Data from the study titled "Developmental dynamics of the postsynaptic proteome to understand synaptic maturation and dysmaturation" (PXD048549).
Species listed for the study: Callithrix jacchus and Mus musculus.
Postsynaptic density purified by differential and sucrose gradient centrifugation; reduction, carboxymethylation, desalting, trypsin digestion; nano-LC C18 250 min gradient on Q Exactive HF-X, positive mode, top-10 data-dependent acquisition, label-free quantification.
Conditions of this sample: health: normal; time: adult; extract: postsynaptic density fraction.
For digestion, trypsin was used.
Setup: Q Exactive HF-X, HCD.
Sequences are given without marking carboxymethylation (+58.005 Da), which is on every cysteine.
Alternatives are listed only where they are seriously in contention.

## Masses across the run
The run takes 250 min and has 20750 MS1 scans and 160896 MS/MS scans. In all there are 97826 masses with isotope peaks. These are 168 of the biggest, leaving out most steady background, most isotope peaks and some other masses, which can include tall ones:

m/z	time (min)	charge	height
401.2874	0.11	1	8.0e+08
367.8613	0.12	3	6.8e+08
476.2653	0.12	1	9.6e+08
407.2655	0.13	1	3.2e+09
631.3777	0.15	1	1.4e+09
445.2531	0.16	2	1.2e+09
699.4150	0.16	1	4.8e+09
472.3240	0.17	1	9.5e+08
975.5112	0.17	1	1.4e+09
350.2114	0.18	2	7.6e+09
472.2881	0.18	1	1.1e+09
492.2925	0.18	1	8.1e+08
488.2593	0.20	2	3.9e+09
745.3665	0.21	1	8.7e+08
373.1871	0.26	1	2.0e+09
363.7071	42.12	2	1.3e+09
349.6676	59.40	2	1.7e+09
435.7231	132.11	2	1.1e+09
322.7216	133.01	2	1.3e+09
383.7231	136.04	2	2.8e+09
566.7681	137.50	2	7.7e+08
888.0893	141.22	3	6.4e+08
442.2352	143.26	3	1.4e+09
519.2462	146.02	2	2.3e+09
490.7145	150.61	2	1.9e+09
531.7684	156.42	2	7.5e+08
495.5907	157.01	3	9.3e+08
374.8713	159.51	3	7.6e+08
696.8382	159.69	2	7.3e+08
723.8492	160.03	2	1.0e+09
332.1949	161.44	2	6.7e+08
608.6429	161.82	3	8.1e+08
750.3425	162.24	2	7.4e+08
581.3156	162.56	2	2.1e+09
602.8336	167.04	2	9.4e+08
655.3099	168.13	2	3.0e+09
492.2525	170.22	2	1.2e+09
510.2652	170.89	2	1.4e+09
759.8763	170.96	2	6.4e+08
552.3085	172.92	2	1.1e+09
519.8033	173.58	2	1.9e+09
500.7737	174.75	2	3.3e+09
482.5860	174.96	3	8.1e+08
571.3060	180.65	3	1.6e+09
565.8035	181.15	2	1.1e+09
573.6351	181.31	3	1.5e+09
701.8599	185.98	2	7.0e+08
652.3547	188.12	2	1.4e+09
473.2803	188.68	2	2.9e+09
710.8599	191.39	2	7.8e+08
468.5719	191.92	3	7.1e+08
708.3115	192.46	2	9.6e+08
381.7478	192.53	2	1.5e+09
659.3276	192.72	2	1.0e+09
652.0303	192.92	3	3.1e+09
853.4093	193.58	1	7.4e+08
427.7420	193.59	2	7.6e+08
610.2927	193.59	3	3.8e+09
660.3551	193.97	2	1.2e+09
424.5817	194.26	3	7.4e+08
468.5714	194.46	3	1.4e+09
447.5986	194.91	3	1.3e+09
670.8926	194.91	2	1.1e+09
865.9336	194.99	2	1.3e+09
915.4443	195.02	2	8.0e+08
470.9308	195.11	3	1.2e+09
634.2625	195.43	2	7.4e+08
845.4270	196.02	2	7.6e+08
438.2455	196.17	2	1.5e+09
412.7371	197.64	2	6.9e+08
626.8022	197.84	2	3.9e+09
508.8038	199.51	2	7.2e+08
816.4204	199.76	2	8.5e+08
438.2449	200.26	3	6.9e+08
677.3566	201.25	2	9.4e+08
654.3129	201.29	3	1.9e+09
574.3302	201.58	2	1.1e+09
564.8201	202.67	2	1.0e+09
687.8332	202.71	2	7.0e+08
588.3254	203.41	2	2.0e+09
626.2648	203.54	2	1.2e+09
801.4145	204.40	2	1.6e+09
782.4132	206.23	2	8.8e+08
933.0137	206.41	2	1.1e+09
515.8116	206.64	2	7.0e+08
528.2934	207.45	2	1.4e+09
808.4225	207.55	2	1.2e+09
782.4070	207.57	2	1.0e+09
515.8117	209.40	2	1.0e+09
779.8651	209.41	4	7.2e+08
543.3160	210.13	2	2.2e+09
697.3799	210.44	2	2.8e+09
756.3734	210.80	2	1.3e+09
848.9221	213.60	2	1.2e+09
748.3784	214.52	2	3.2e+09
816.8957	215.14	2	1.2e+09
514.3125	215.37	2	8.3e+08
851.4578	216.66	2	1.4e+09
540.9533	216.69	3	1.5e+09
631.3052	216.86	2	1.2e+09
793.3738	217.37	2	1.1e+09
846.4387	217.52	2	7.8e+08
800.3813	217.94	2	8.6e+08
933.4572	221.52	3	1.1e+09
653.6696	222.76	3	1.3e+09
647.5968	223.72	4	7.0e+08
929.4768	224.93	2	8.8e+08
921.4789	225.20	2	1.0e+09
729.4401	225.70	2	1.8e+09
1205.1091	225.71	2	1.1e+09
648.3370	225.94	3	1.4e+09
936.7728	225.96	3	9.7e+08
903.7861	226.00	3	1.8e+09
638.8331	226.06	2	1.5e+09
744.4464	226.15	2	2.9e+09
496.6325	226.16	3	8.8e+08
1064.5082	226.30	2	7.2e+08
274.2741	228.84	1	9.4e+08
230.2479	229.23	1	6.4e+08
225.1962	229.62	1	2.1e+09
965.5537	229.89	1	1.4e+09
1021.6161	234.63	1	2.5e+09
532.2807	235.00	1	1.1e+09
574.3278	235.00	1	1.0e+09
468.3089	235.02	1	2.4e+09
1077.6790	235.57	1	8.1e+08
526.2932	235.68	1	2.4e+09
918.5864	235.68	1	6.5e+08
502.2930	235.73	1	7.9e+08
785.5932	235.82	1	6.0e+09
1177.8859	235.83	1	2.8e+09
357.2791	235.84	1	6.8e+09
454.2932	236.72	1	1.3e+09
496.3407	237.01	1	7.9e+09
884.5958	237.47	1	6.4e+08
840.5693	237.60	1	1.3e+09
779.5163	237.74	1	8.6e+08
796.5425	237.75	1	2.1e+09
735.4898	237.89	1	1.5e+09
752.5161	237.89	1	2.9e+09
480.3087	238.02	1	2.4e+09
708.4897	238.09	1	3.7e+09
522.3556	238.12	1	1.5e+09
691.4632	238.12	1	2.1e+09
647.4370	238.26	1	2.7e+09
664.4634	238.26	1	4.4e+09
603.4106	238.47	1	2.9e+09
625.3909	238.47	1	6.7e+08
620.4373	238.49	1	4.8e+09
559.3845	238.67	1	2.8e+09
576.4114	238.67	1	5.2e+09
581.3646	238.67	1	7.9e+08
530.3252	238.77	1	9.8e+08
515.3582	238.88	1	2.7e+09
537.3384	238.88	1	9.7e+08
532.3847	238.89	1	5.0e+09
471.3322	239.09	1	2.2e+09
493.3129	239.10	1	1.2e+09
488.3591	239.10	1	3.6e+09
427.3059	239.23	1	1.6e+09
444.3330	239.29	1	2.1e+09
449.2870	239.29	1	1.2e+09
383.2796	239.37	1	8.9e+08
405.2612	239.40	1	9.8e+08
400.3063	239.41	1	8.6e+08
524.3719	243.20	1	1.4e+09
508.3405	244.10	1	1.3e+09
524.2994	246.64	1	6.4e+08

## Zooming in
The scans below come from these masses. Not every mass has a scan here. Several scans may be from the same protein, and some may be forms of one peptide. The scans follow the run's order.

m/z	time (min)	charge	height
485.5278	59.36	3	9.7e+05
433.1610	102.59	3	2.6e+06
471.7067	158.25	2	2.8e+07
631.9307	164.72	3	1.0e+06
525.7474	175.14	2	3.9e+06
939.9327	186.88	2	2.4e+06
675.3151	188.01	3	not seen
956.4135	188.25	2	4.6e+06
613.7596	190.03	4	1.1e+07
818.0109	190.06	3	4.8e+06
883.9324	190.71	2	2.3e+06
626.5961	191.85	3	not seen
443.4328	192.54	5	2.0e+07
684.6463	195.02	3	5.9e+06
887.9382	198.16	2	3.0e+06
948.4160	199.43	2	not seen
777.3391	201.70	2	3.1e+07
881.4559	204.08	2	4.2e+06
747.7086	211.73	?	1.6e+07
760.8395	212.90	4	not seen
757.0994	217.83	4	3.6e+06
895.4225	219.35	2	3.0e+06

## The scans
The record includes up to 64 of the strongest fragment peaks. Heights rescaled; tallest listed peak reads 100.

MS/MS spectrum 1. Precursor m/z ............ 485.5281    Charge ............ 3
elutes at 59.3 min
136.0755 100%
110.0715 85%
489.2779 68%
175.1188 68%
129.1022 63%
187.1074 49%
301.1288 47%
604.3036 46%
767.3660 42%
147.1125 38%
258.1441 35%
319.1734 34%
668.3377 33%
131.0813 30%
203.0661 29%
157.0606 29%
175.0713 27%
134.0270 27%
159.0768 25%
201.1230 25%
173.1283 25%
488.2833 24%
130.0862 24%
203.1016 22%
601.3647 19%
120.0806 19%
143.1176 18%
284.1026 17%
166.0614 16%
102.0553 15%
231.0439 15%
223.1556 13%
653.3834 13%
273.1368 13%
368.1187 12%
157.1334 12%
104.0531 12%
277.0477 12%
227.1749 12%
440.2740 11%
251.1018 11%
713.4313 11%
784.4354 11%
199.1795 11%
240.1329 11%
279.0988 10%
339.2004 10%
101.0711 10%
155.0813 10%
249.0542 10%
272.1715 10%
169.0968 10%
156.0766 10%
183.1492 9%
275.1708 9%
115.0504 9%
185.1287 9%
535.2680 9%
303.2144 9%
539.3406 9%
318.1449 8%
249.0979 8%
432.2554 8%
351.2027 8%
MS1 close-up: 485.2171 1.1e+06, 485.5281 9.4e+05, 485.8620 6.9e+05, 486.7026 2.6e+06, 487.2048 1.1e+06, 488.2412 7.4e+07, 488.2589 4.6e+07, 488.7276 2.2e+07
First choice: CDTCMMNVHKR picked at isotope +1, probability 0.90
From: Protein kinase C (PRKCB, F7I4K8)
Identified fragments: 104.05 immonium M, 110.07 immonium H, 134.03 a1, 175.12 y1, 249.05 a2, 277.05 b2, 303.21 y2, 440.27 y3, 539.34 y4, 653.38 y5, 784.44 y6

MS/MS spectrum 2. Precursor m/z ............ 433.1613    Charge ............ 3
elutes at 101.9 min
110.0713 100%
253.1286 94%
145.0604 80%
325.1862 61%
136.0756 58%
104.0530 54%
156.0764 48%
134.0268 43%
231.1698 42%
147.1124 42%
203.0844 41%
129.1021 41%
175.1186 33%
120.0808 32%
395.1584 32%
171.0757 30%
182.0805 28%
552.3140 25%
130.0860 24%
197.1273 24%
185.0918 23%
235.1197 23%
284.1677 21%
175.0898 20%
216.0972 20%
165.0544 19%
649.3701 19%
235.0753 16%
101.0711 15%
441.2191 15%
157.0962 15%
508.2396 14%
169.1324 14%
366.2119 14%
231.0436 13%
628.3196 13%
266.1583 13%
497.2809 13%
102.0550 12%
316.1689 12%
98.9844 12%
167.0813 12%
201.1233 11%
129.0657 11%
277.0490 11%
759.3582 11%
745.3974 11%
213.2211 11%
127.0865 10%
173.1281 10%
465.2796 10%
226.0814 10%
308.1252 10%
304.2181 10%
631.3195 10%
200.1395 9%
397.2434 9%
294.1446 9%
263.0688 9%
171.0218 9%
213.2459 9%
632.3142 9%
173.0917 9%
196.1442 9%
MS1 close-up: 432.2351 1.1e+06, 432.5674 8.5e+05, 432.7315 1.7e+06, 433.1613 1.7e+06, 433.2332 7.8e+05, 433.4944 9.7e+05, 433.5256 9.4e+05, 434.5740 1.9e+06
First choice: CDTCMMNVHK, probability 0.99
From: Protein kinase C (PRKCB, F7I4K8)
Identified fragments: 104.05 immonium M, 110.07 immonium H, 129.10 y1-H2O, 130.09 y1-NH3, 134.03 a1, 147.11 y1, 266.16 y2-H2O, 277.05 b2, 284.17 y2, 366.21 y3-NH3, 497.28 y4, 628.32 y5, 759.36 y6

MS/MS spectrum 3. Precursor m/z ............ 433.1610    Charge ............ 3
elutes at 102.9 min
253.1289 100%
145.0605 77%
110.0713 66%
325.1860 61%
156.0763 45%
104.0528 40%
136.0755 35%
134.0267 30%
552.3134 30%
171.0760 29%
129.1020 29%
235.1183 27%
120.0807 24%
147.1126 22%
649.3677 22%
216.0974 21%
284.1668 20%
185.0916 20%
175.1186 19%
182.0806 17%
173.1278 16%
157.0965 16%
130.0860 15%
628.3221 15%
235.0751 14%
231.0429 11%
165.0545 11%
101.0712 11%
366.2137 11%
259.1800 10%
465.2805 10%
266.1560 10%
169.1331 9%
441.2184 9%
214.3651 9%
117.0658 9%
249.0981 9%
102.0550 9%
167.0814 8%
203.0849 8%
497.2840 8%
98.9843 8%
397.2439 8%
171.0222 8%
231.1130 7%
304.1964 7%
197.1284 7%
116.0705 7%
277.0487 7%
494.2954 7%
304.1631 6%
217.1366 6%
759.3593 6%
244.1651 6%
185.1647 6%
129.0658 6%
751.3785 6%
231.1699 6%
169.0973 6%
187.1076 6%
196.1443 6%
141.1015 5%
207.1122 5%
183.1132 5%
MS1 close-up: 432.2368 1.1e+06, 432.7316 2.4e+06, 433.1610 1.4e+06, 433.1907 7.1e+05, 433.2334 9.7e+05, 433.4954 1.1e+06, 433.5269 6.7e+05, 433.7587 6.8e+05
Same precursor as scan 2. The peaks in common include scan 2's b2, y1, y2, y4, y5 and y6.
First choice: CDTCMMNVHK, probability 0.99
From: Protein kinase C (PRKCB, F7I4K8)
Identified fragments: 104.05 immonium M, 110.07 immonium H, 129.10 y1-H2O, 130.09 y1-NH3, 134.03 a1, 147.11 y1, 277.05 b2, 284.17 y2, 366.21 y3-NH3, 497.28 y4, 628.32 y5, 759.36 y6

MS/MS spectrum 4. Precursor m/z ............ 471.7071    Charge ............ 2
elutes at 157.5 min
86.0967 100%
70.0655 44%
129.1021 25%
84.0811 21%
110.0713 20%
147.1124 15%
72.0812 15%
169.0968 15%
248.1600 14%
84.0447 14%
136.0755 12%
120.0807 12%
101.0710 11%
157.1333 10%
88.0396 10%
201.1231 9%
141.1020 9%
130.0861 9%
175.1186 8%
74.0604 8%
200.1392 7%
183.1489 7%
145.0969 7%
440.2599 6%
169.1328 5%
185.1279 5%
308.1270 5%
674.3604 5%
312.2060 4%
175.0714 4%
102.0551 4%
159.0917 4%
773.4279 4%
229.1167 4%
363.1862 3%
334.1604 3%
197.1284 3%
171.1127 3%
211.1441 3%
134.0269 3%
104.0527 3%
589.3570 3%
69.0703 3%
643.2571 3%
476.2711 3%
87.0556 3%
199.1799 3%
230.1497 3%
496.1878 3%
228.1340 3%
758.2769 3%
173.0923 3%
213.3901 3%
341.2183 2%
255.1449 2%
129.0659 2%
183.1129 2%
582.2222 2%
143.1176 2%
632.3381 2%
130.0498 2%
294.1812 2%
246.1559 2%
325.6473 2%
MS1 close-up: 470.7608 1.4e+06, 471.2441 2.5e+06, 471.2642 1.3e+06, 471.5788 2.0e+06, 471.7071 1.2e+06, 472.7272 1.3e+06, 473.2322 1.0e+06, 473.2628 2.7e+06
First choice: IADFGMCK, probability 0.70; alternatively LADFGMCK, probability 0.30
Leucine and isoleucine cannot be told apart here.
From: Protein kinase C (PRKCB, F7I4K8) (or a close relative)
Identified fragments under the best match: 84.08 immonium K-NH3, 86.10 immonium L/I, 88.04 immonium D, 104.05 immonium M, 120.08 immonium F, 129.10 y1-H2O, 130.09 y1-NH3, 147.11 y1, 157.13 a2, 185.13 b2, 308.13 y2, 496.19 y4, 643.26 y5, 758.28 y6
Likely co-fragmented peptide: DSNHQLQLLDTK/3 at m/z 471.24, with 248.16 y2, 363.19 y3, 476.27 y4, 582.22 b5, 589.36 y5

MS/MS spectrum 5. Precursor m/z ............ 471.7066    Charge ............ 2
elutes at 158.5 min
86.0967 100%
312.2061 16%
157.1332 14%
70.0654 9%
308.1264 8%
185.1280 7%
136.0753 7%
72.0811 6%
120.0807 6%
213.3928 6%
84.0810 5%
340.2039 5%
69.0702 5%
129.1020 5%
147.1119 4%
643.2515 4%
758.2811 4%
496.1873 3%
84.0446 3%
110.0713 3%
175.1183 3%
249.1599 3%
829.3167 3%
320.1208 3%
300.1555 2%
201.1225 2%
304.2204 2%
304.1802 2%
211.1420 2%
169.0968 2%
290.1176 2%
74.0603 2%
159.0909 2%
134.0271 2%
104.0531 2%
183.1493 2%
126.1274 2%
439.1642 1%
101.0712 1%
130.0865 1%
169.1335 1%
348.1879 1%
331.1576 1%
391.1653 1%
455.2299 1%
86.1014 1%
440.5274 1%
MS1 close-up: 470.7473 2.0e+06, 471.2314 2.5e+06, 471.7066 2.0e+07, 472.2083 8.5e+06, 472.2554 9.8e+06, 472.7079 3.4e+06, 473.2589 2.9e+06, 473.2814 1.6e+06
First choice: IADFGMCK, probability 0.70; alternatively LADFGMCK, probability 0.30
Leucine and isoleucine cannot be told apart here.
From: Protein kinase C (PRKCB, F7I4K8) (or a close relative)
Identified fragments under the best match: 84.08 immonium K-NH3, 86.10 immonium L/I, 104.05 immonium M, 120.08 immonium F, 129.10 y1-H2O, 130.09 y1-NH3, 147.11 y1, 157.13 a2, 185.13 b2, 290.12 y2-H2O, 300.16 b3, 308.13 y2, 320.12 int DFG, 439.16 y3, 496.19 y4, 643.25 y5, 758.28 y6, 829.32 y7

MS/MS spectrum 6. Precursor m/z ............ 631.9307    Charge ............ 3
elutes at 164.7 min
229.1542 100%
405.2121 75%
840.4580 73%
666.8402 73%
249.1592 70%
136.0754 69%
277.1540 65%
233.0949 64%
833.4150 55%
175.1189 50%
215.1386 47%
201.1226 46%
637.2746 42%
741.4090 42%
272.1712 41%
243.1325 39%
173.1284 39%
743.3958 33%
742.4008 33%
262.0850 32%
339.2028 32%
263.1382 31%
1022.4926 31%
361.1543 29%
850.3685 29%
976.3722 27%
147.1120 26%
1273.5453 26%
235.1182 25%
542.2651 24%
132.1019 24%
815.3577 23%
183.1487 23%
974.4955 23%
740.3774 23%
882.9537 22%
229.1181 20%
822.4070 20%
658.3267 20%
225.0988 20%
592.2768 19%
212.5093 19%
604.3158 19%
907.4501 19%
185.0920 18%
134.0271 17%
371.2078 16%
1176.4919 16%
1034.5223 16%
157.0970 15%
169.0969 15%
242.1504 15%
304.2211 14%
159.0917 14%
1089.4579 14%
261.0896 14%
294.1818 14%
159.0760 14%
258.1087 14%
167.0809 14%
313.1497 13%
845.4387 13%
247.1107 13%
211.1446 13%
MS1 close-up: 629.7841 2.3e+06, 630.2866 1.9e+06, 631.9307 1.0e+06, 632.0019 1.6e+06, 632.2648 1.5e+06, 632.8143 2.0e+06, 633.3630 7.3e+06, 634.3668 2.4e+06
First choice: CVM(ox)NVPSLCGTDHTER, probability 0.99
From: Protein kinase C (PRKCB, F7I4K8)
Identified fragments: 134.03 a1, 175.12 y1, 233.09 a2, 261.09 b2, 361.15 int VM(ox)N, 405.21 y3, 542.27 y4, 637.27 y11²⁺, 815.36 y7, 976.37 y8, 1089.46 y9, 1176.49 y10, 1273.55 y11

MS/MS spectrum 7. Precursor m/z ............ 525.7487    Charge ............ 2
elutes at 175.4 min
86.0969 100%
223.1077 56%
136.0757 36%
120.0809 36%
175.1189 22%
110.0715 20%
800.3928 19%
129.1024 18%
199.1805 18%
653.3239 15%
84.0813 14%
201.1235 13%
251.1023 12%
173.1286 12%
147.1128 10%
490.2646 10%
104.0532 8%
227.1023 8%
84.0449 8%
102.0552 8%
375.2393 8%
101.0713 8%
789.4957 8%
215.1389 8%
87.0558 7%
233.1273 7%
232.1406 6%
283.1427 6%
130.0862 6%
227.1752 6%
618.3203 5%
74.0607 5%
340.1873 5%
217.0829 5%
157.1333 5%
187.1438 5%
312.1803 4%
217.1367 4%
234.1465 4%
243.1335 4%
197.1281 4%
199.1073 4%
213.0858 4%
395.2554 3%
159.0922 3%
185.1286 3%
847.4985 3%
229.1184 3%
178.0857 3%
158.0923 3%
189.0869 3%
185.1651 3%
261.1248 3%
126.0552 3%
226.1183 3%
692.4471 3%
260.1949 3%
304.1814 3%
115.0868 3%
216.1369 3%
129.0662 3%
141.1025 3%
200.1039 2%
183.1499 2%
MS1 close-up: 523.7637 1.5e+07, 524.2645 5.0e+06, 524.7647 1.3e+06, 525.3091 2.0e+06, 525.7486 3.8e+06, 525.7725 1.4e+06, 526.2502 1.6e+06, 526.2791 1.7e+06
First choice: SYFYDVTR, probability 0.99
From: Homer protein homolog 2 (HOMER2, F7IP78)
Identified fragments: 74.06 immonium T, 120.08 immonium F, 136.08 immonium Y, 158.09 y1-NH3, 175.12 y1, 223.11 a2, 251.10 b2, 490.26 y4, 653.32 y5, 800.39 y6

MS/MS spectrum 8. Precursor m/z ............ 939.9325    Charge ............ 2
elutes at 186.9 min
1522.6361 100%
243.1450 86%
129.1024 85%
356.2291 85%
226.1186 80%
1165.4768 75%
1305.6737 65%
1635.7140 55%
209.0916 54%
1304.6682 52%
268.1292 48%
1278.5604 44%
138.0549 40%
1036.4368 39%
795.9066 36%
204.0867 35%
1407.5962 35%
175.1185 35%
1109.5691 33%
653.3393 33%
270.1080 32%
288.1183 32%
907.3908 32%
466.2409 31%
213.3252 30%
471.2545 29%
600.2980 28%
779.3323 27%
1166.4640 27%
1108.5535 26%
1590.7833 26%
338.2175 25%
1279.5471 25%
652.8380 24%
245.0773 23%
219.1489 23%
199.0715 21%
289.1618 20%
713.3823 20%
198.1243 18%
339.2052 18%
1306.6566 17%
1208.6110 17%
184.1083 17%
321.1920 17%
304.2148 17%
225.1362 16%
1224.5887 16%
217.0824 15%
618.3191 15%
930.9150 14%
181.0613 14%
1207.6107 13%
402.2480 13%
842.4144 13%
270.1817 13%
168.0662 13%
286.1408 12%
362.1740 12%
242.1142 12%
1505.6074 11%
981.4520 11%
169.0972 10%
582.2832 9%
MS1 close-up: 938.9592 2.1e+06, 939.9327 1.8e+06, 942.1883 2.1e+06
First choice: NKIDELEEQCSEINR picked at isotope +1, probability 0.99
From: Homer protein homolog 2 (HOMER2, F7IP78)
Identified fragments: 175.12 y1, 199.07 int SE-H2O, 217.08 int SE, 225.14 b2-H2O, 226.12 b2-NH3, 243.15 b2, 245.08 int DE, 289.16 y2, 338.22 b3-H2O, 339.21 b3-NH3, 356.23 b3, 402.25 y3, 471.25 b4, 582.28 b5-H2O, 600.30 b5, 618.32 y5, 713.38 b6, 779.33 y6, 907.39 y7, 930.92 parent-NH3²⁺, 1036.44 y8, 1165.48 y9, 1278.56 y10, 1407.60 y11, 1505.61 y12-NH3, 1522.64 y12, 1635.71 y13

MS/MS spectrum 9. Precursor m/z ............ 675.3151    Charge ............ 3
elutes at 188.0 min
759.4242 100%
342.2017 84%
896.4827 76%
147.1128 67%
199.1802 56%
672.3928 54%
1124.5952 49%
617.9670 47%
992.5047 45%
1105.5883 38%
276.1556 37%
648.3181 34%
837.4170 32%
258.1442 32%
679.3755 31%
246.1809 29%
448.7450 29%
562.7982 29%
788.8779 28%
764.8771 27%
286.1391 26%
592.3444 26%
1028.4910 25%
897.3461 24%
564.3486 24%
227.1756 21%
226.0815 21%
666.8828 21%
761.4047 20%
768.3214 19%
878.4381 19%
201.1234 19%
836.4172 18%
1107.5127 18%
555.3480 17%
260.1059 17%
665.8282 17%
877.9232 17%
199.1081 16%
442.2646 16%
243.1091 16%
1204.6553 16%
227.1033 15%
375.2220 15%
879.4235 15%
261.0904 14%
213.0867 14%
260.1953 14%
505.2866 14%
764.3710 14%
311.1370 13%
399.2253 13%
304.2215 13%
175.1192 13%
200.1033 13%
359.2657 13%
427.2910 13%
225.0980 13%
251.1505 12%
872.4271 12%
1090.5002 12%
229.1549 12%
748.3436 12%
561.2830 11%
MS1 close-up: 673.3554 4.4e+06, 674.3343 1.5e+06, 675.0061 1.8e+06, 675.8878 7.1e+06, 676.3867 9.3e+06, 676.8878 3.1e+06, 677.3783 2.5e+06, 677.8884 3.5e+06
First choice: KDVVIQDDDVECTMVEK, probability 0.99
From: Protein kinase C (PRKCB, F7I4K8) (or a close relative)
Identified fragments: 147.11 y1, 227.10 b2-NH3, 258.14 y2-H2O, 276.16 y2, 342.20 b6²⁺, 375.22 y3, 442.26 b4, 555.35 b5, 768.32 y6, 1028.49 b9

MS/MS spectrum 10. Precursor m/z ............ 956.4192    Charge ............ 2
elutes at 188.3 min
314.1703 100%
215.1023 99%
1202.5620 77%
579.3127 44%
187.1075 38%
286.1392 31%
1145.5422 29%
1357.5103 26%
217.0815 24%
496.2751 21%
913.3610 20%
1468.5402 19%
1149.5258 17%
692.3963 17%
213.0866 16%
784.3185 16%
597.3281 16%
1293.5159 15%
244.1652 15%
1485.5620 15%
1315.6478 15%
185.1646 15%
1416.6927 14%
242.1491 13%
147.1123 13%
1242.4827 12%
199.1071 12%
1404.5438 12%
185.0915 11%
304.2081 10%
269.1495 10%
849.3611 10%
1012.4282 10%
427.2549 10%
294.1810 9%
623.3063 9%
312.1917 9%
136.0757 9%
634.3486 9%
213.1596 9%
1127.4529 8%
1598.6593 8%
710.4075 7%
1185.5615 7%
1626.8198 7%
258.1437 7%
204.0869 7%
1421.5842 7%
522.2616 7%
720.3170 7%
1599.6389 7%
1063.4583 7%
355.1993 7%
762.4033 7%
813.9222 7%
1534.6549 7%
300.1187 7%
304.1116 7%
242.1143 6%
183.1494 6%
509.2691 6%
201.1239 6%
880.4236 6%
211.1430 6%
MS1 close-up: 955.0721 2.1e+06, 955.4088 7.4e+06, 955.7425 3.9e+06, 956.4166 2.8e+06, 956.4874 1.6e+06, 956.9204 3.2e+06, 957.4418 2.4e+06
First choice: DVVIQDDDVECTM(ox)VEK, probability 0.90
From: Protein kinase C (PRKCB, F7I4K8) (or a close relative)
Identified fragments: 147.11 y1, 185.16 int VI-CO, 187.11 a2, 213.16 int VI, 215.10 b2, 242.15 int IQ, 258.14 y2-H2O, 314.17 b3, 427.25 b4, 522.26 y4, 623.31 y5, 720.32 y6-CH4SO, 784.32 y6, 849.36 y14²⁺, 913.36 y7, 1012.43 y8, 1063.46 y9-CH4SO, 1127.45 y9, 1242.48 y10, 1293.52 y11-CH4SO, 1357.51 y11, 1468.54 y12-NH3, 1485.56 y12, 1534.65 y13-CH4SO, 1598.66 y13

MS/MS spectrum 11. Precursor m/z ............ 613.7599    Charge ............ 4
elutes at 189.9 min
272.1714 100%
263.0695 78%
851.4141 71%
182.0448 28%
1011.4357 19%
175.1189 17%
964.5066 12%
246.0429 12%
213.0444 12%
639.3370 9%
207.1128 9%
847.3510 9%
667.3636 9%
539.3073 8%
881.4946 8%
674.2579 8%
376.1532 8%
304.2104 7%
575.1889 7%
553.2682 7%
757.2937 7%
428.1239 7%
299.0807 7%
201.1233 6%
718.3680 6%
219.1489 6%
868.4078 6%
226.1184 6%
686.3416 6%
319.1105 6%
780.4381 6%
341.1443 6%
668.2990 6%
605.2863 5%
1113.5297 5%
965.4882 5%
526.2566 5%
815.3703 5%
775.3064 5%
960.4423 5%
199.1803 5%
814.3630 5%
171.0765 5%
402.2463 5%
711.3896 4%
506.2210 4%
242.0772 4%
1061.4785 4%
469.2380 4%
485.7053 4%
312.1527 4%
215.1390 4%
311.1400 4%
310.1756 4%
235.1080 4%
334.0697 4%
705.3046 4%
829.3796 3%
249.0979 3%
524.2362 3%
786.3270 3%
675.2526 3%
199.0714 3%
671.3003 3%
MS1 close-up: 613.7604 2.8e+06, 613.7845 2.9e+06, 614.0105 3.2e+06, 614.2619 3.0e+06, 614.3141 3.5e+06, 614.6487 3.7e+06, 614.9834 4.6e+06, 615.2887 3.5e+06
First choice: CHEFVTFSCPGADKGPASDDPR, probability 0.90
From: Protein kinase C (PRKCB, F7I4K8)
Identified fragments: 175.12 y1, 226.12 int PGA, 272.17 y2, 299.08 b2, 341.14 int PGAD, 428.12 b3, 469.24 int PGADK, 575.19 b4, 674.26 b5, 757.29 b6-H2O, 775.31 b6, 814.36 y8

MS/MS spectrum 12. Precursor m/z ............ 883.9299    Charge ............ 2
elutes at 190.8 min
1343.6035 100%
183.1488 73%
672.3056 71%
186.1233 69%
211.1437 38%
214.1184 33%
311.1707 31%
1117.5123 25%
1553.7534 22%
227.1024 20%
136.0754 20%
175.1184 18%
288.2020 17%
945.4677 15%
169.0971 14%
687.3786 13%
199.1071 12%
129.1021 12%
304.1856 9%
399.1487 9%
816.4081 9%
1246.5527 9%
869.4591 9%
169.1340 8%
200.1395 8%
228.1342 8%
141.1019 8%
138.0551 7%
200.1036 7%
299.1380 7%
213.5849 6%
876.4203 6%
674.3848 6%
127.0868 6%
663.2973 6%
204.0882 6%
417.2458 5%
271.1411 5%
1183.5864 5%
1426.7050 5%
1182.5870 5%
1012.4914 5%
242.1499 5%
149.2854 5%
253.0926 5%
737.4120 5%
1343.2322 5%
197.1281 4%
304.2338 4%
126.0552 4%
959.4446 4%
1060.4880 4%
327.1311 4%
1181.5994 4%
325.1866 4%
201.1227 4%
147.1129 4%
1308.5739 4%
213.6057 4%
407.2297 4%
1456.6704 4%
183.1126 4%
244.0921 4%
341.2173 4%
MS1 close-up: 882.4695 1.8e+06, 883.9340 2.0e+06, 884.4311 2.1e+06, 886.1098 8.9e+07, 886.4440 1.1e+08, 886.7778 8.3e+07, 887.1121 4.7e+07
First choice: NVPIPEGDEEGNVELR, probability 0.99
From: a variant or close relative of Protein kinase C (PRKCB, F7I4K8)
Identified fragments: 169.13 int VP-CO, 175.12 y1, 183.15 int PI-CO, 186.12 a2, 197.13 int VP, 199.11 int PE-CO, 211.14 int PI, 214.12 b2, 227.10 int PE, 271.14 int GNV, 288.20 y2, 311.17 b3, 399.15 int PEGD, 407.23 b4-NH3, 417.25 y3, 663.30 y12-H2O²⁺, 672.31 y12²⁺, 687.38 y6, 945.47 y8, 1060.49 y9, 1117.51 y10, 1246.55 y11, 1343.60 y12, 1553.75 y14

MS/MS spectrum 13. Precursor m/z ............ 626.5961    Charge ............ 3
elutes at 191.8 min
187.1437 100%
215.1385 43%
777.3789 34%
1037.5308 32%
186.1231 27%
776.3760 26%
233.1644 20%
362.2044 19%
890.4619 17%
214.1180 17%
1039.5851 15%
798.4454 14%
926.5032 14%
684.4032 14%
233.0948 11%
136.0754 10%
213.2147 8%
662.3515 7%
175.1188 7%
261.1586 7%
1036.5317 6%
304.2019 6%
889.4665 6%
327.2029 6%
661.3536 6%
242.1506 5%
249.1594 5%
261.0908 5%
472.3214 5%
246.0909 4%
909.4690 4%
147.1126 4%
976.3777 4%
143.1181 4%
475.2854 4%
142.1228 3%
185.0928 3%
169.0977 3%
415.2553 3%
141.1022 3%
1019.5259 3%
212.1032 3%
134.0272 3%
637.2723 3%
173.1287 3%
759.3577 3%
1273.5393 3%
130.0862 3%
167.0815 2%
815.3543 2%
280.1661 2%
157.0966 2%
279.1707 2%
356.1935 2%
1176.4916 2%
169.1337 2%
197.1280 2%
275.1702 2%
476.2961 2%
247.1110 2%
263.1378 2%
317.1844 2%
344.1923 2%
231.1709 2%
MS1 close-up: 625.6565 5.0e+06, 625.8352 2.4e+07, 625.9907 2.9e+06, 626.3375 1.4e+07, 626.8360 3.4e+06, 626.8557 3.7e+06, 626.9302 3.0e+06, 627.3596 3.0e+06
Relative to scan 6, the neutral mass is about 16.00 Da lighter. Shared peaks include scan 6's b2, y1, y7, y8, y10, y11 and y11²⁺.
First choice: CVMNVPSLCGTDHTER, probability 0.90
From: Protein kinase C (PRKCB, F7I4K8)
Identified fragments: 134.03 a1, 175.12 y1, 233.09 a2, 261.09 b2, 637.27 y11²⁺, 815.35 y7, 976.38 y8, 1176.49 y10, 1273.54 y11

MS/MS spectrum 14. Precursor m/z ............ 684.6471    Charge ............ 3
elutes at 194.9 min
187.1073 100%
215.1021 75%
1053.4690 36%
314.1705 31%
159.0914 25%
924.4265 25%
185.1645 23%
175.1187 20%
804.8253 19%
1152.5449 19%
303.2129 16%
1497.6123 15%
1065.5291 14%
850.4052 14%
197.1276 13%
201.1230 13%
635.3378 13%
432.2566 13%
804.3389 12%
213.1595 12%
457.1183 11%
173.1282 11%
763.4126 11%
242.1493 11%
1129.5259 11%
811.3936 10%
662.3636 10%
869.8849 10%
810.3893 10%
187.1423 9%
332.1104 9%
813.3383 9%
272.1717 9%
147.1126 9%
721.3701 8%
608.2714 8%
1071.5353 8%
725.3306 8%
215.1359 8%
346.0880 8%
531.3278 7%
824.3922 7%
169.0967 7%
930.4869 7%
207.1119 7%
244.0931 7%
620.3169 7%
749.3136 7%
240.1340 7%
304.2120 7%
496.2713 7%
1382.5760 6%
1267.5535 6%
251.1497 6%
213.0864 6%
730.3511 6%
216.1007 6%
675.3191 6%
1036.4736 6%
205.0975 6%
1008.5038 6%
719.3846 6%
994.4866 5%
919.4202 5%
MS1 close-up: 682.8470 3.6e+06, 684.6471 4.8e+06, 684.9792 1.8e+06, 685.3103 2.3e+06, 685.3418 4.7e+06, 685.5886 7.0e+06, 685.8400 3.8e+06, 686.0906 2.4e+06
Compared with scan 10, the neutral mass is about 140.10 Da heavier. The peaks in common include scan 10's b2 and b3. Moved by the same mass: that scan's y4 to 662.36 (y5 here), y5 to 763.41 (y6 here), y6 to 924.43 (y7 here), y7 to 1053.47 (y8 here), y8 to 1152.54 (y9 here).
First choice: DVVIQDDDVECTMVEKR, probability 0.99
From: Protein kinase C (PRKCB, F7I4K8) (or a close relative)
Identified fragments: 175.12 y1, 185.16 int VI-CO, 187.11 a2, 213.16 int VI, 215.10 b2, 242.15 int IQ, 244.09 int QD, 303.21 y2, 314.17 b3, 346.09 int DDD, 432.26 y3, 531.33 y4, 662.36 y5, 749.31 y12²⁺, 763.41 y6, 804.34 y13-H2O²⁺, 804.83 y13-NH3²⁺, 813.34 y13²⁺, 869.88 y14²⁺, 919.42 y15²⁺, 924.43 y7, 1053.47 y8, 1152.54 y9, 1267.55 y10, 1382.58 y11, 1497.61 y12

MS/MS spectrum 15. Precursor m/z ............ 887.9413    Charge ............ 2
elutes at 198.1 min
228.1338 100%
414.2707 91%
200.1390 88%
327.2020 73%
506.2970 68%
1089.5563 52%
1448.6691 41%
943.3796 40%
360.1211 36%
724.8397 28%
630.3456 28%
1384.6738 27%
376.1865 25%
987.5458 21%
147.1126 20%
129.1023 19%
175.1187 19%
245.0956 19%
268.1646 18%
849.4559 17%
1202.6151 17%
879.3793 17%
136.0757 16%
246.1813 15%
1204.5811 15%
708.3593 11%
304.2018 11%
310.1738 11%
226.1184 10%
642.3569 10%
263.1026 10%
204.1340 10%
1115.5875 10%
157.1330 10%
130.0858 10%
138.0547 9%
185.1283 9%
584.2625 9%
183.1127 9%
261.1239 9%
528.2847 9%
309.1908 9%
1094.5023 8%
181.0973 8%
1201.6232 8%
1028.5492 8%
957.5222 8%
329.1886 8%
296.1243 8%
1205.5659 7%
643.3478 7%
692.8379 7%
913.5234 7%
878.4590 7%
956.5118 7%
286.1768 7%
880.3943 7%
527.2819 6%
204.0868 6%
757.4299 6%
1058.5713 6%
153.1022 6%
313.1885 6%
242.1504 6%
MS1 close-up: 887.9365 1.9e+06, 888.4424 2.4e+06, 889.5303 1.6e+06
First choice: NLVPM(ox)DPNGLSDPYVK, probability 0.99
From: Protein kinase C (PRKCB, F7I4K8)
Identified fragments: 129.10 y1-H2O, 130.09 y1-NH3, 136.08 immonium Y, 147.11 y1, 200.14 a2, 228.13 b2, 245.10 int PM(ox), 246.18 y2, 261.12 int PY, 309.19 b3-H2O, 310.17 b3-NH3, 327.20 b3, 360.12 int PM(ox)D, 506.30 y4, 584.26 int PNGLSD, 692.84 y13-CH4SO²⁺, 708.36 y6, 724.84 y13²⁺, 878.46 y8, 1089.56 y10, 1204.58 y11, 1384.67 y13-CH4SO, 1448.67 y13

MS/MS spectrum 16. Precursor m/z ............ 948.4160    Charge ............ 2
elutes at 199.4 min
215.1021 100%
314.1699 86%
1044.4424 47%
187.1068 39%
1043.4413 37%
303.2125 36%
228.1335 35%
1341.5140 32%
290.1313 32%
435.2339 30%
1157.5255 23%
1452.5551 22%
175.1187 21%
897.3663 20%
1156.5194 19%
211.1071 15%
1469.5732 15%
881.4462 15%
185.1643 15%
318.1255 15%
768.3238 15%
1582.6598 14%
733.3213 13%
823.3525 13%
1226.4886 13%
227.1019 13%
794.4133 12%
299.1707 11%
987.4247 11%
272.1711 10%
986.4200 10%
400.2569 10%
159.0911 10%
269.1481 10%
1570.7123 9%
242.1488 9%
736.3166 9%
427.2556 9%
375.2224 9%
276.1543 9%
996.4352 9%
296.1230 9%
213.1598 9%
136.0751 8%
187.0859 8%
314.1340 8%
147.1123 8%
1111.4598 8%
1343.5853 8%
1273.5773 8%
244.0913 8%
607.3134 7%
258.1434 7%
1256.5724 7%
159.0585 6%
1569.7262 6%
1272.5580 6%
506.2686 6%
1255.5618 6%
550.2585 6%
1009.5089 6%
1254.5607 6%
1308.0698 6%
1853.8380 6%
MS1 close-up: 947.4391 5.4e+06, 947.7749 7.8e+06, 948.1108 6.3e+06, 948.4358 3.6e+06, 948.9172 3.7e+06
Compared with scan 10, this peptide measures about 16.01 Da lighter. Recurring here: that scan's b2, b3, b4 and y1. Moved by the same mass: that scan's y5 to 607.31, y6 to 768.32, y7 to 897.37, y8 to 996.44, y9 to 1111.46.
First choice: DVVIQDDDVECTMVEK, probability 0.99
From: Protein kinase C (PRKCB, F7I4K8) (or a close relative)
Identified fragments: 147.11 y1, 185.16 int VI-CO, 187.11 a2, 213.16 int VI, 215.10 b2, 242.15 int IQ, 244.09 int QD, 258.14 y2-H2O, 276.15 y2, 314.17 b3, 375.22 y3, 427.26 b4, 607.31 y5, 768.32 y6, 897.37 y7, 996.44 y8, 1111.46 y9, 1226.49 y10, 1341.51 y11, 1452.56 y12-NH3, 1469.57 y12, 1582.66 y13
Likely co-fragmented peptide: VQAENDFGKGPEPESVIGYSGEDYPR/3 at m/z 947.44, with 175.12 y1, 228.13 b2, 272.17 y2, 299.17 b3, 435.23 y3, 550.26 y4, 823.35 y7, 986.42 y8, 1043.44 y9, 1156.52 y10

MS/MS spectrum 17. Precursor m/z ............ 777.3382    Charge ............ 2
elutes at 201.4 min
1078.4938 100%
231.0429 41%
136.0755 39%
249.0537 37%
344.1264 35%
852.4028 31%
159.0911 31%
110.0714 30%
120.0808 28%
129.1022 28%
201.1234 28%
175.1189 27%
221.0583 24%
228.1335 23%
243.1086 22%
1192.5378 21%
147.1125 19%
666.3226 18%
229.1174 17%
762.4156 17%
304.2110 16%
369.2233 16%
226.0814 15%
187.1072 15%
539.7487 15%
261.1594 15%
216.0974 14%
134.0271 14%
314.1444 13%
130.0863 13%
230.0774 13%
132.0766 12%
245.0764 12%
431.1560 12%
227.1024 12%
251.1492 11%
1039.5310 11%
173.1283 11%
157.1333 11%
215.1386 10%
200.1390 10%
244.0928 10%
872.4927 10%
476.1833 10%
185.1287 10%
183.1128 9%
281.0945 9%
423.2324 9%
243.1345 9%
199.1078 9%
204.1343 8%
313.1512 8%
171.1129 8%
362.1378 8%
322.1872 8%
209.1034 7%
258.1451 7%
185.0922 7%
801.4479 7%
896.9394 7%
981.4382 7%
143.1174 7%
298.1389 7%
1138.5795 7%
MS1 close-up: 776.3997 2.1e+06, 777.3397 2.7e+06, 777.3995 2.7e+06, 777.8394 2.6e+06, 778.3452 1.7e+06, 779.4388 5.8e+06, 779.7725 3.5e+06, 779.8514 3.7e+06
First choice: CSLNPEWNETFR, probability 0.99
From: Protein kinase C (PRKCB, F7I4K8)
Identified fragments: 120.08 immonium F, 134.03 a1, 159.09 immonium W, 173.13 int SL-CO, 175.12 y1, 183.11 int SL-H2O, 199.11 int PE-CO, 200.14 int LN-CO, 201.12 int SL, 216.10 int NE-CO, 221.06 a2, 226.08 int NE-H2O, 227.10 int PE, 228.13 int LN, 231.04 b2-H2O, 244.09 int NE, 249.05 b2, 322.19 y2, 344.13 b3-H2O, 362.14 b3, 423.23 y3, 476.18 b4, 539.75 y8²⁺, 666.32 y5, 852.40 y6, 981.44 y7, 1078.49 y8, 1192.54 y9

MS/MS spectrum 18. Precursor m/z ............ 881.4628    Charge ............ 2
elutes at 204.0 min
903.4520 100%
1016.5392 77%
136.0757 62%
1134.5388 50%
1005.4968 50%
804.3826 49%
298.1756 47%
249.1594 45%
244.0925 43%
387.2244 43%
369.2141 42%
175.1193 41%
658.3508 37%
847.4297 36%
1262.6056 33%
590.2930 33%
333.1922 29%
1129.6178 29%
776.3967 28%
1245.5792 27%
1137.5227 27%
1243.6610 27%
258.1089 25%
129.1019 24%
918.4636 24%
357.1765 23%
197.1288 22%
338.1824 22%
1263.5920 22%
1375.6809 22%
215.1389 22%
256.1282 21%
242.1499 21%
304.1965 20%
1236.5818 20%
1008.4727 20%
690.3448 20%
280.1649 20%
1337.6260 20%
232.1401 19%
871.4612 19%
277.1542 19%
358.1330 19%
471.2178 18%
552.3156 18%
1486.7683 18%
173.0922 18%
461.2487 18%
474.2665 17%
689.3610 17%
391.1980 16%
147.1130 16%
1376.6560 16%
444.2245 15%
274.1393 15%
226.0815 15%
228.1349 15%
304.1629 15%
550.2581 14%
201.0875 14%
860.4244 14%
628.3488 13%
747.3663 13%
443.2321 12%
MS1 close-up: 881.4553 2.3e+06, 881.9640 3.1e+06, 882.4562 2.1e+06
First choice: LTTALQESAASVEQWK, probability 0.90
From: Homer protein homolog 2 (HOMER2, F7IP78)
Identified fragments: 129.10 y1-H2O, 147.11 y1, 197.13 b2-H2O, 215.14 b2, 256.13 int TTA-H2O, 274.14 int TTA, 298.18 b3-H2O, 333.19 y2, 357.18 int VEQ, 369.21 b4-H2O, 387.22 b4, 444.22 y3-NH3, 461.25 y3, 590.29 y4, 689.36 y5, 776.40 y6, 847.43 y7, 918.46 y8, 1005.50 y9, 1134.54 y10, 1245.58 y11-NH3, 1262.61 y11, 1375.68 y12

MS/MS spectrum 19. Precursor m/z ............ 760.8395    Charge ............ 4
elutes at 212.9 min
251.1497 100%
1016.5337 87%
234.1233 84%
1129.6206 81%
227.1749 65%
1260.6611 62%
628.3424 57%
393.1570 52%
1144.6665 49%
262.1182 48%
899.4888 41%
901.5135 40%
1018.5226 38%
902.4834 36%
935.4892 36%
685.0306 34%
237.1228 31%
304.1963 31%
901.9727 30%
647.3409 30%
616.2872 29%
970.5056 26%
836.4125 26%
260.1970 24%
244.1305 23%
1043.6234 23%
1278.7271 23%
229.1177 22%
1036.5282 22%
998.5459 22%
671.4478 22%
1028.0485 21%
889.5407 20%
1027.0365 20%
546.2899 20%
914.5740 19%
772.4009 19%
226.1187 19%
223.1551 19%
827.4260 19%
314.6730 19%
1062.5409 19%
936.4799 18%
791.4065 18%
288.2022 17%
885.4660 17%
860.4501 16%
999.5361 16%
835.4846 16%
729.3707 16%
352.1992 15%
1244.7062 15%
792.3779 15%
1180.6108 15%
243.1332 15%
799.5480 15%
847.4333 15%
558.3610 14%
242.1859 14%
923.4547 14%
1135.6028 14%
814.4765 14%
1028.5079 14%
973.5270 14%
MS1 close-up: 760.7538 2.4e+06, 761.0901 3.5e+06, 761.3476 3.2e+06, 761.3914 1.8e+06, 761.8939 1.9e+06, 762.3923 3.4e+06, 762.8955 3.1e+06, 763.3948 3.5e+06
First choice: IHTYSSPTFCDHCGSLLYGLIHQGM(ox)K, probability 0.60
From: Protein kinase C (PRKCB, F7I4K8), if the peptide is right
Identified fragments: 223.16 a2, 251.15 b2, 352.20 b3, 616.29 y5, 729.37 y6, 835.48 y8-CH4SO, 998.55 y9-CH4SO, 1062.54 y9
Likely co-fragmented peptide: NFMLDSNGELLIR/2 at m/z 761.39, with 262.12 b2, 288.20 y2, 393.16 b3, 814.48 y7, 901.51 y8, 1016.53 y9, 1129.62 y10, 1260.66 y11

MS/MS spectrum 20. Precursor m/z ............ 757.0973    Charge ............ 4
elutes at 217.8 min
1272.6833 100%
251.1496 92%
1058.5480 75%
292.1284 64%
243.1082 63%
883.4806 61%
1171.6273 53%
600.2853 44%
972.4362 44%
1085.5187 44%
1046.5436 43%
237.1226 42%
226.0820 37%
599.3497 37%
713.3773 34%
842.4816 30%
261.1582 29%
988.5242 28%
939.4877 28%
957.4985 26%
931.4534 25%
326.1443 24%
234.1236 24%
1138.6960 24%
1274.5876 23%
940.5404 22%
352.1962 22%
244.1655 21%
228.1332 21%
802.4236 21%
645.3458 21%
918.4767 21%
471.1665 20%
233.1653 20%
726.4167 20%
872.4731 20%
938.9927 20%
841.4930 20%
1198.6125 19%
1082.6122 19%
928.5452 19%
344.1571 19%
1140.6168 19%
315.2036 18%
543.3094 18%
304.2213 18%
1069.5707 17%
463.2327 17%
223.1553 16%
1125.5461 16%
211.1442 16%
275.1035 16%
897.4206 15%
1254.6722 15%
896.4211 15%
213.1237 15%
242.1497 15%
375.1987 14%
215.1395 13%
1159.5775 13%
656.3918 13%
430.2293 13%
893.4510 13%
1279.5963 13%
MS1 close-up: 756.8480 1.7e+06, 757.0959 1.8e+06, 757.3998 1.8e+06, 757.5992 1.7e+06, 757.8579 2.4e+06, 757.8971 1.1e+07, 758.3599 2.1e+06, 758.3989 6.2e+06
First choice: IHTYSSPTFCDHCGSLLYGLIHQGMK picked at isotope +1, probability 0.90
From: Protein kinase C (PRKCB, F7I4K8)
Identified fragments: 223.16 a2, 251.15 b2, 352.20 b3, 463.23 y4, 600.29 y5, 713.38 y6, 883.48 y8, 1046.54 y9

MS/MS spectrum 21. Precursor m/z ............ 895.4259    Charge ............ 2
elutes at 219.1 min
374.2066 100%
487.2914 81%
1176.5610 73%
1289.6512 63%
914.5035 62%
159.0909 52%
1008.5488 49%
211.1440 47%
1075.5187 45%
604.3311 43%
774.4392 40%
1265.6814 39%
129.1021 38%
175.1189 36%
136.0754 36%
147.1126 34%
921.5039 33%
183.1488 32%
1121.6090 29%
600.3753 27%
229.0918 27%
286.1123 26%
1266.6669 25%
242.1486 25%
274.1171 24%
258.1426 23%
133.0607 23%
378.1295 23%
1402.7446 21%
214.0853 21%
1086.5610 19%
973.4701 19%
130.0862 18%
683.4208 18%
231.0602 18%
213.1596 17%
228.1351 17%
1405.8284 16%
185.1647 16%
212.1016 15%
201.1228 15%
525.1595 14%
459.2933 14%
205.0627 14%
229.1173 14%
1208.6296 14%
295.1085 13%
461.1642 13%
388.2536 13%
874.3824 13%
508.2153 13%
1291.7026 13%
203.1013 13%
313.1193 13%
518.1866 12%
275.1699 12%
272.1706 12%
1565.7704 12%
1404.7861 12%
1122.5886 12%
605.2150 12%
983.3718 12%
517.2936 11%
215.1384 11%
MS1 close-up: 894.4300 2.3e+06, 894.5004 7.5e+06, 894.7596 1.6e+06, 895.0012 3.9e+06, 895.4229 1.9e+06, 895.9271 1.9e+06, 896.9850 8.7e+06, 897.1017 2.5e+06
First choice: N(deam)DFM(ox)GSLSFGISELQK, probability 0.85
From: Protein kinase C (PRKCB, F7I4K8)
Identified fragments: 129.10 y1-H2O, 130.09 y1-NH3, 147.11 y1, 231.06 b2, 258.14 y2-NH3, 275.17 y2, 378.13 b3, 388.25 y3, 461.16 b4-CH4SO, 517.29 y4, 518.19 b5-CH4SO, 525.16 b4, 604.33 y5, 605.22 b6-CH4SO, 774.44 y7, 921.50 y8, 1008.55 y9, 1121.61 y10, 1208.63 y11, 1265.68 y12

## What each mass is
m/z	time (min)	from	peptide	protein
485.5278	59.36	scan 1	CDTCMMNVHKR picked at isotope +1	PRKCB
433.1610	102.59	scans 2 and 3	CDTCMMNVHK	PRKCB
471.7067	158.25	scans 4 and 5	IADFGMCK (I or L uncertain)	PRKCB (or a close relative)
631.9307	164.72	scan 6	CVM(ox)NVPSLCGTDHTER	PRKCB
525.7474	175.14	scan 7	SYFYDVTR	HOMER2
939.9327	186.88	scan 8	NKIDELEEQCSEINR picked at isotope +1	HOMER2
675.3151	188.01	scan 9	KDVVIQDDDVECTMVEK	PRKCB (or a close relative)
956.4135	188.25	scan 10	DVVIQDDDVECTM(ox)VEK	PRKCB (or a close relative)
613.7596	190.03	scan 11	CHEFVTFSCPGADKGPASDDPR	PRKCB
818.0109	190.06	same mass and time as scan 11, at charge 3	CHEFVTFSCPGADKGPASDDPR	PRKCB
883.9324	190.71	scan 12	NVPIPEGDEEGNVELR	a variant or close relative of PRKCB
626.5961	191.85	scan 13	CVMNVPSLCGTDHTER	PRKCB
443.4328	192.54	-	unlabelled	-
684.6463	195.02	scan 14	DVVIQDDDVECTMVEKR	PRKCB (or a close relative)
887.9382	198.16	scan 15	NLVPM(ox)DPNGLSDPYVK	PRKCB
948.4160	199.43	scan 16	DVVIQDDDVECTMVEK	PRKCB (or a close relative)
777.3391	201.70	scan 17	CSLNPEWNETFR	PRKCB
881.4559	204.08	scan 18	LTTALQESAASVEQWK	HOMER2
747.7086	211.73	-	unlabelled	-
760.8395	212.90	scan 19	IHTYSSPTFCDHCGSLLYGLIHQGM(ox)K (uncertain)	PRKCB, if the peptide is right
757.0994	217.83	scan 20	IHTYSSPTFCDHCGSLLYGLIHQGMK picked at isotope +1	PRKCB
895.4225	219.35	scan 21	N(deam)DFM(ox)GSLSFGISELQK	PRKCB

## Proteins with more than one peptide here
- Scans 1, 2, 3, 4, 5, 6, 9, 10, 11, 12, 13, 14, 15, 16, 17, 20 and 21: 13 peptides of Protein kinase C (PRKCB, F7I4K8) or of its close relatives. Scan 19 may belong here too.
- Scans 7, 8 and 18: 3 peptides of Homer protein homolog 2 (HOMER2, F7IP78). These scans cover residues 35-42, 197-212 and 227-241 of its 354 residues.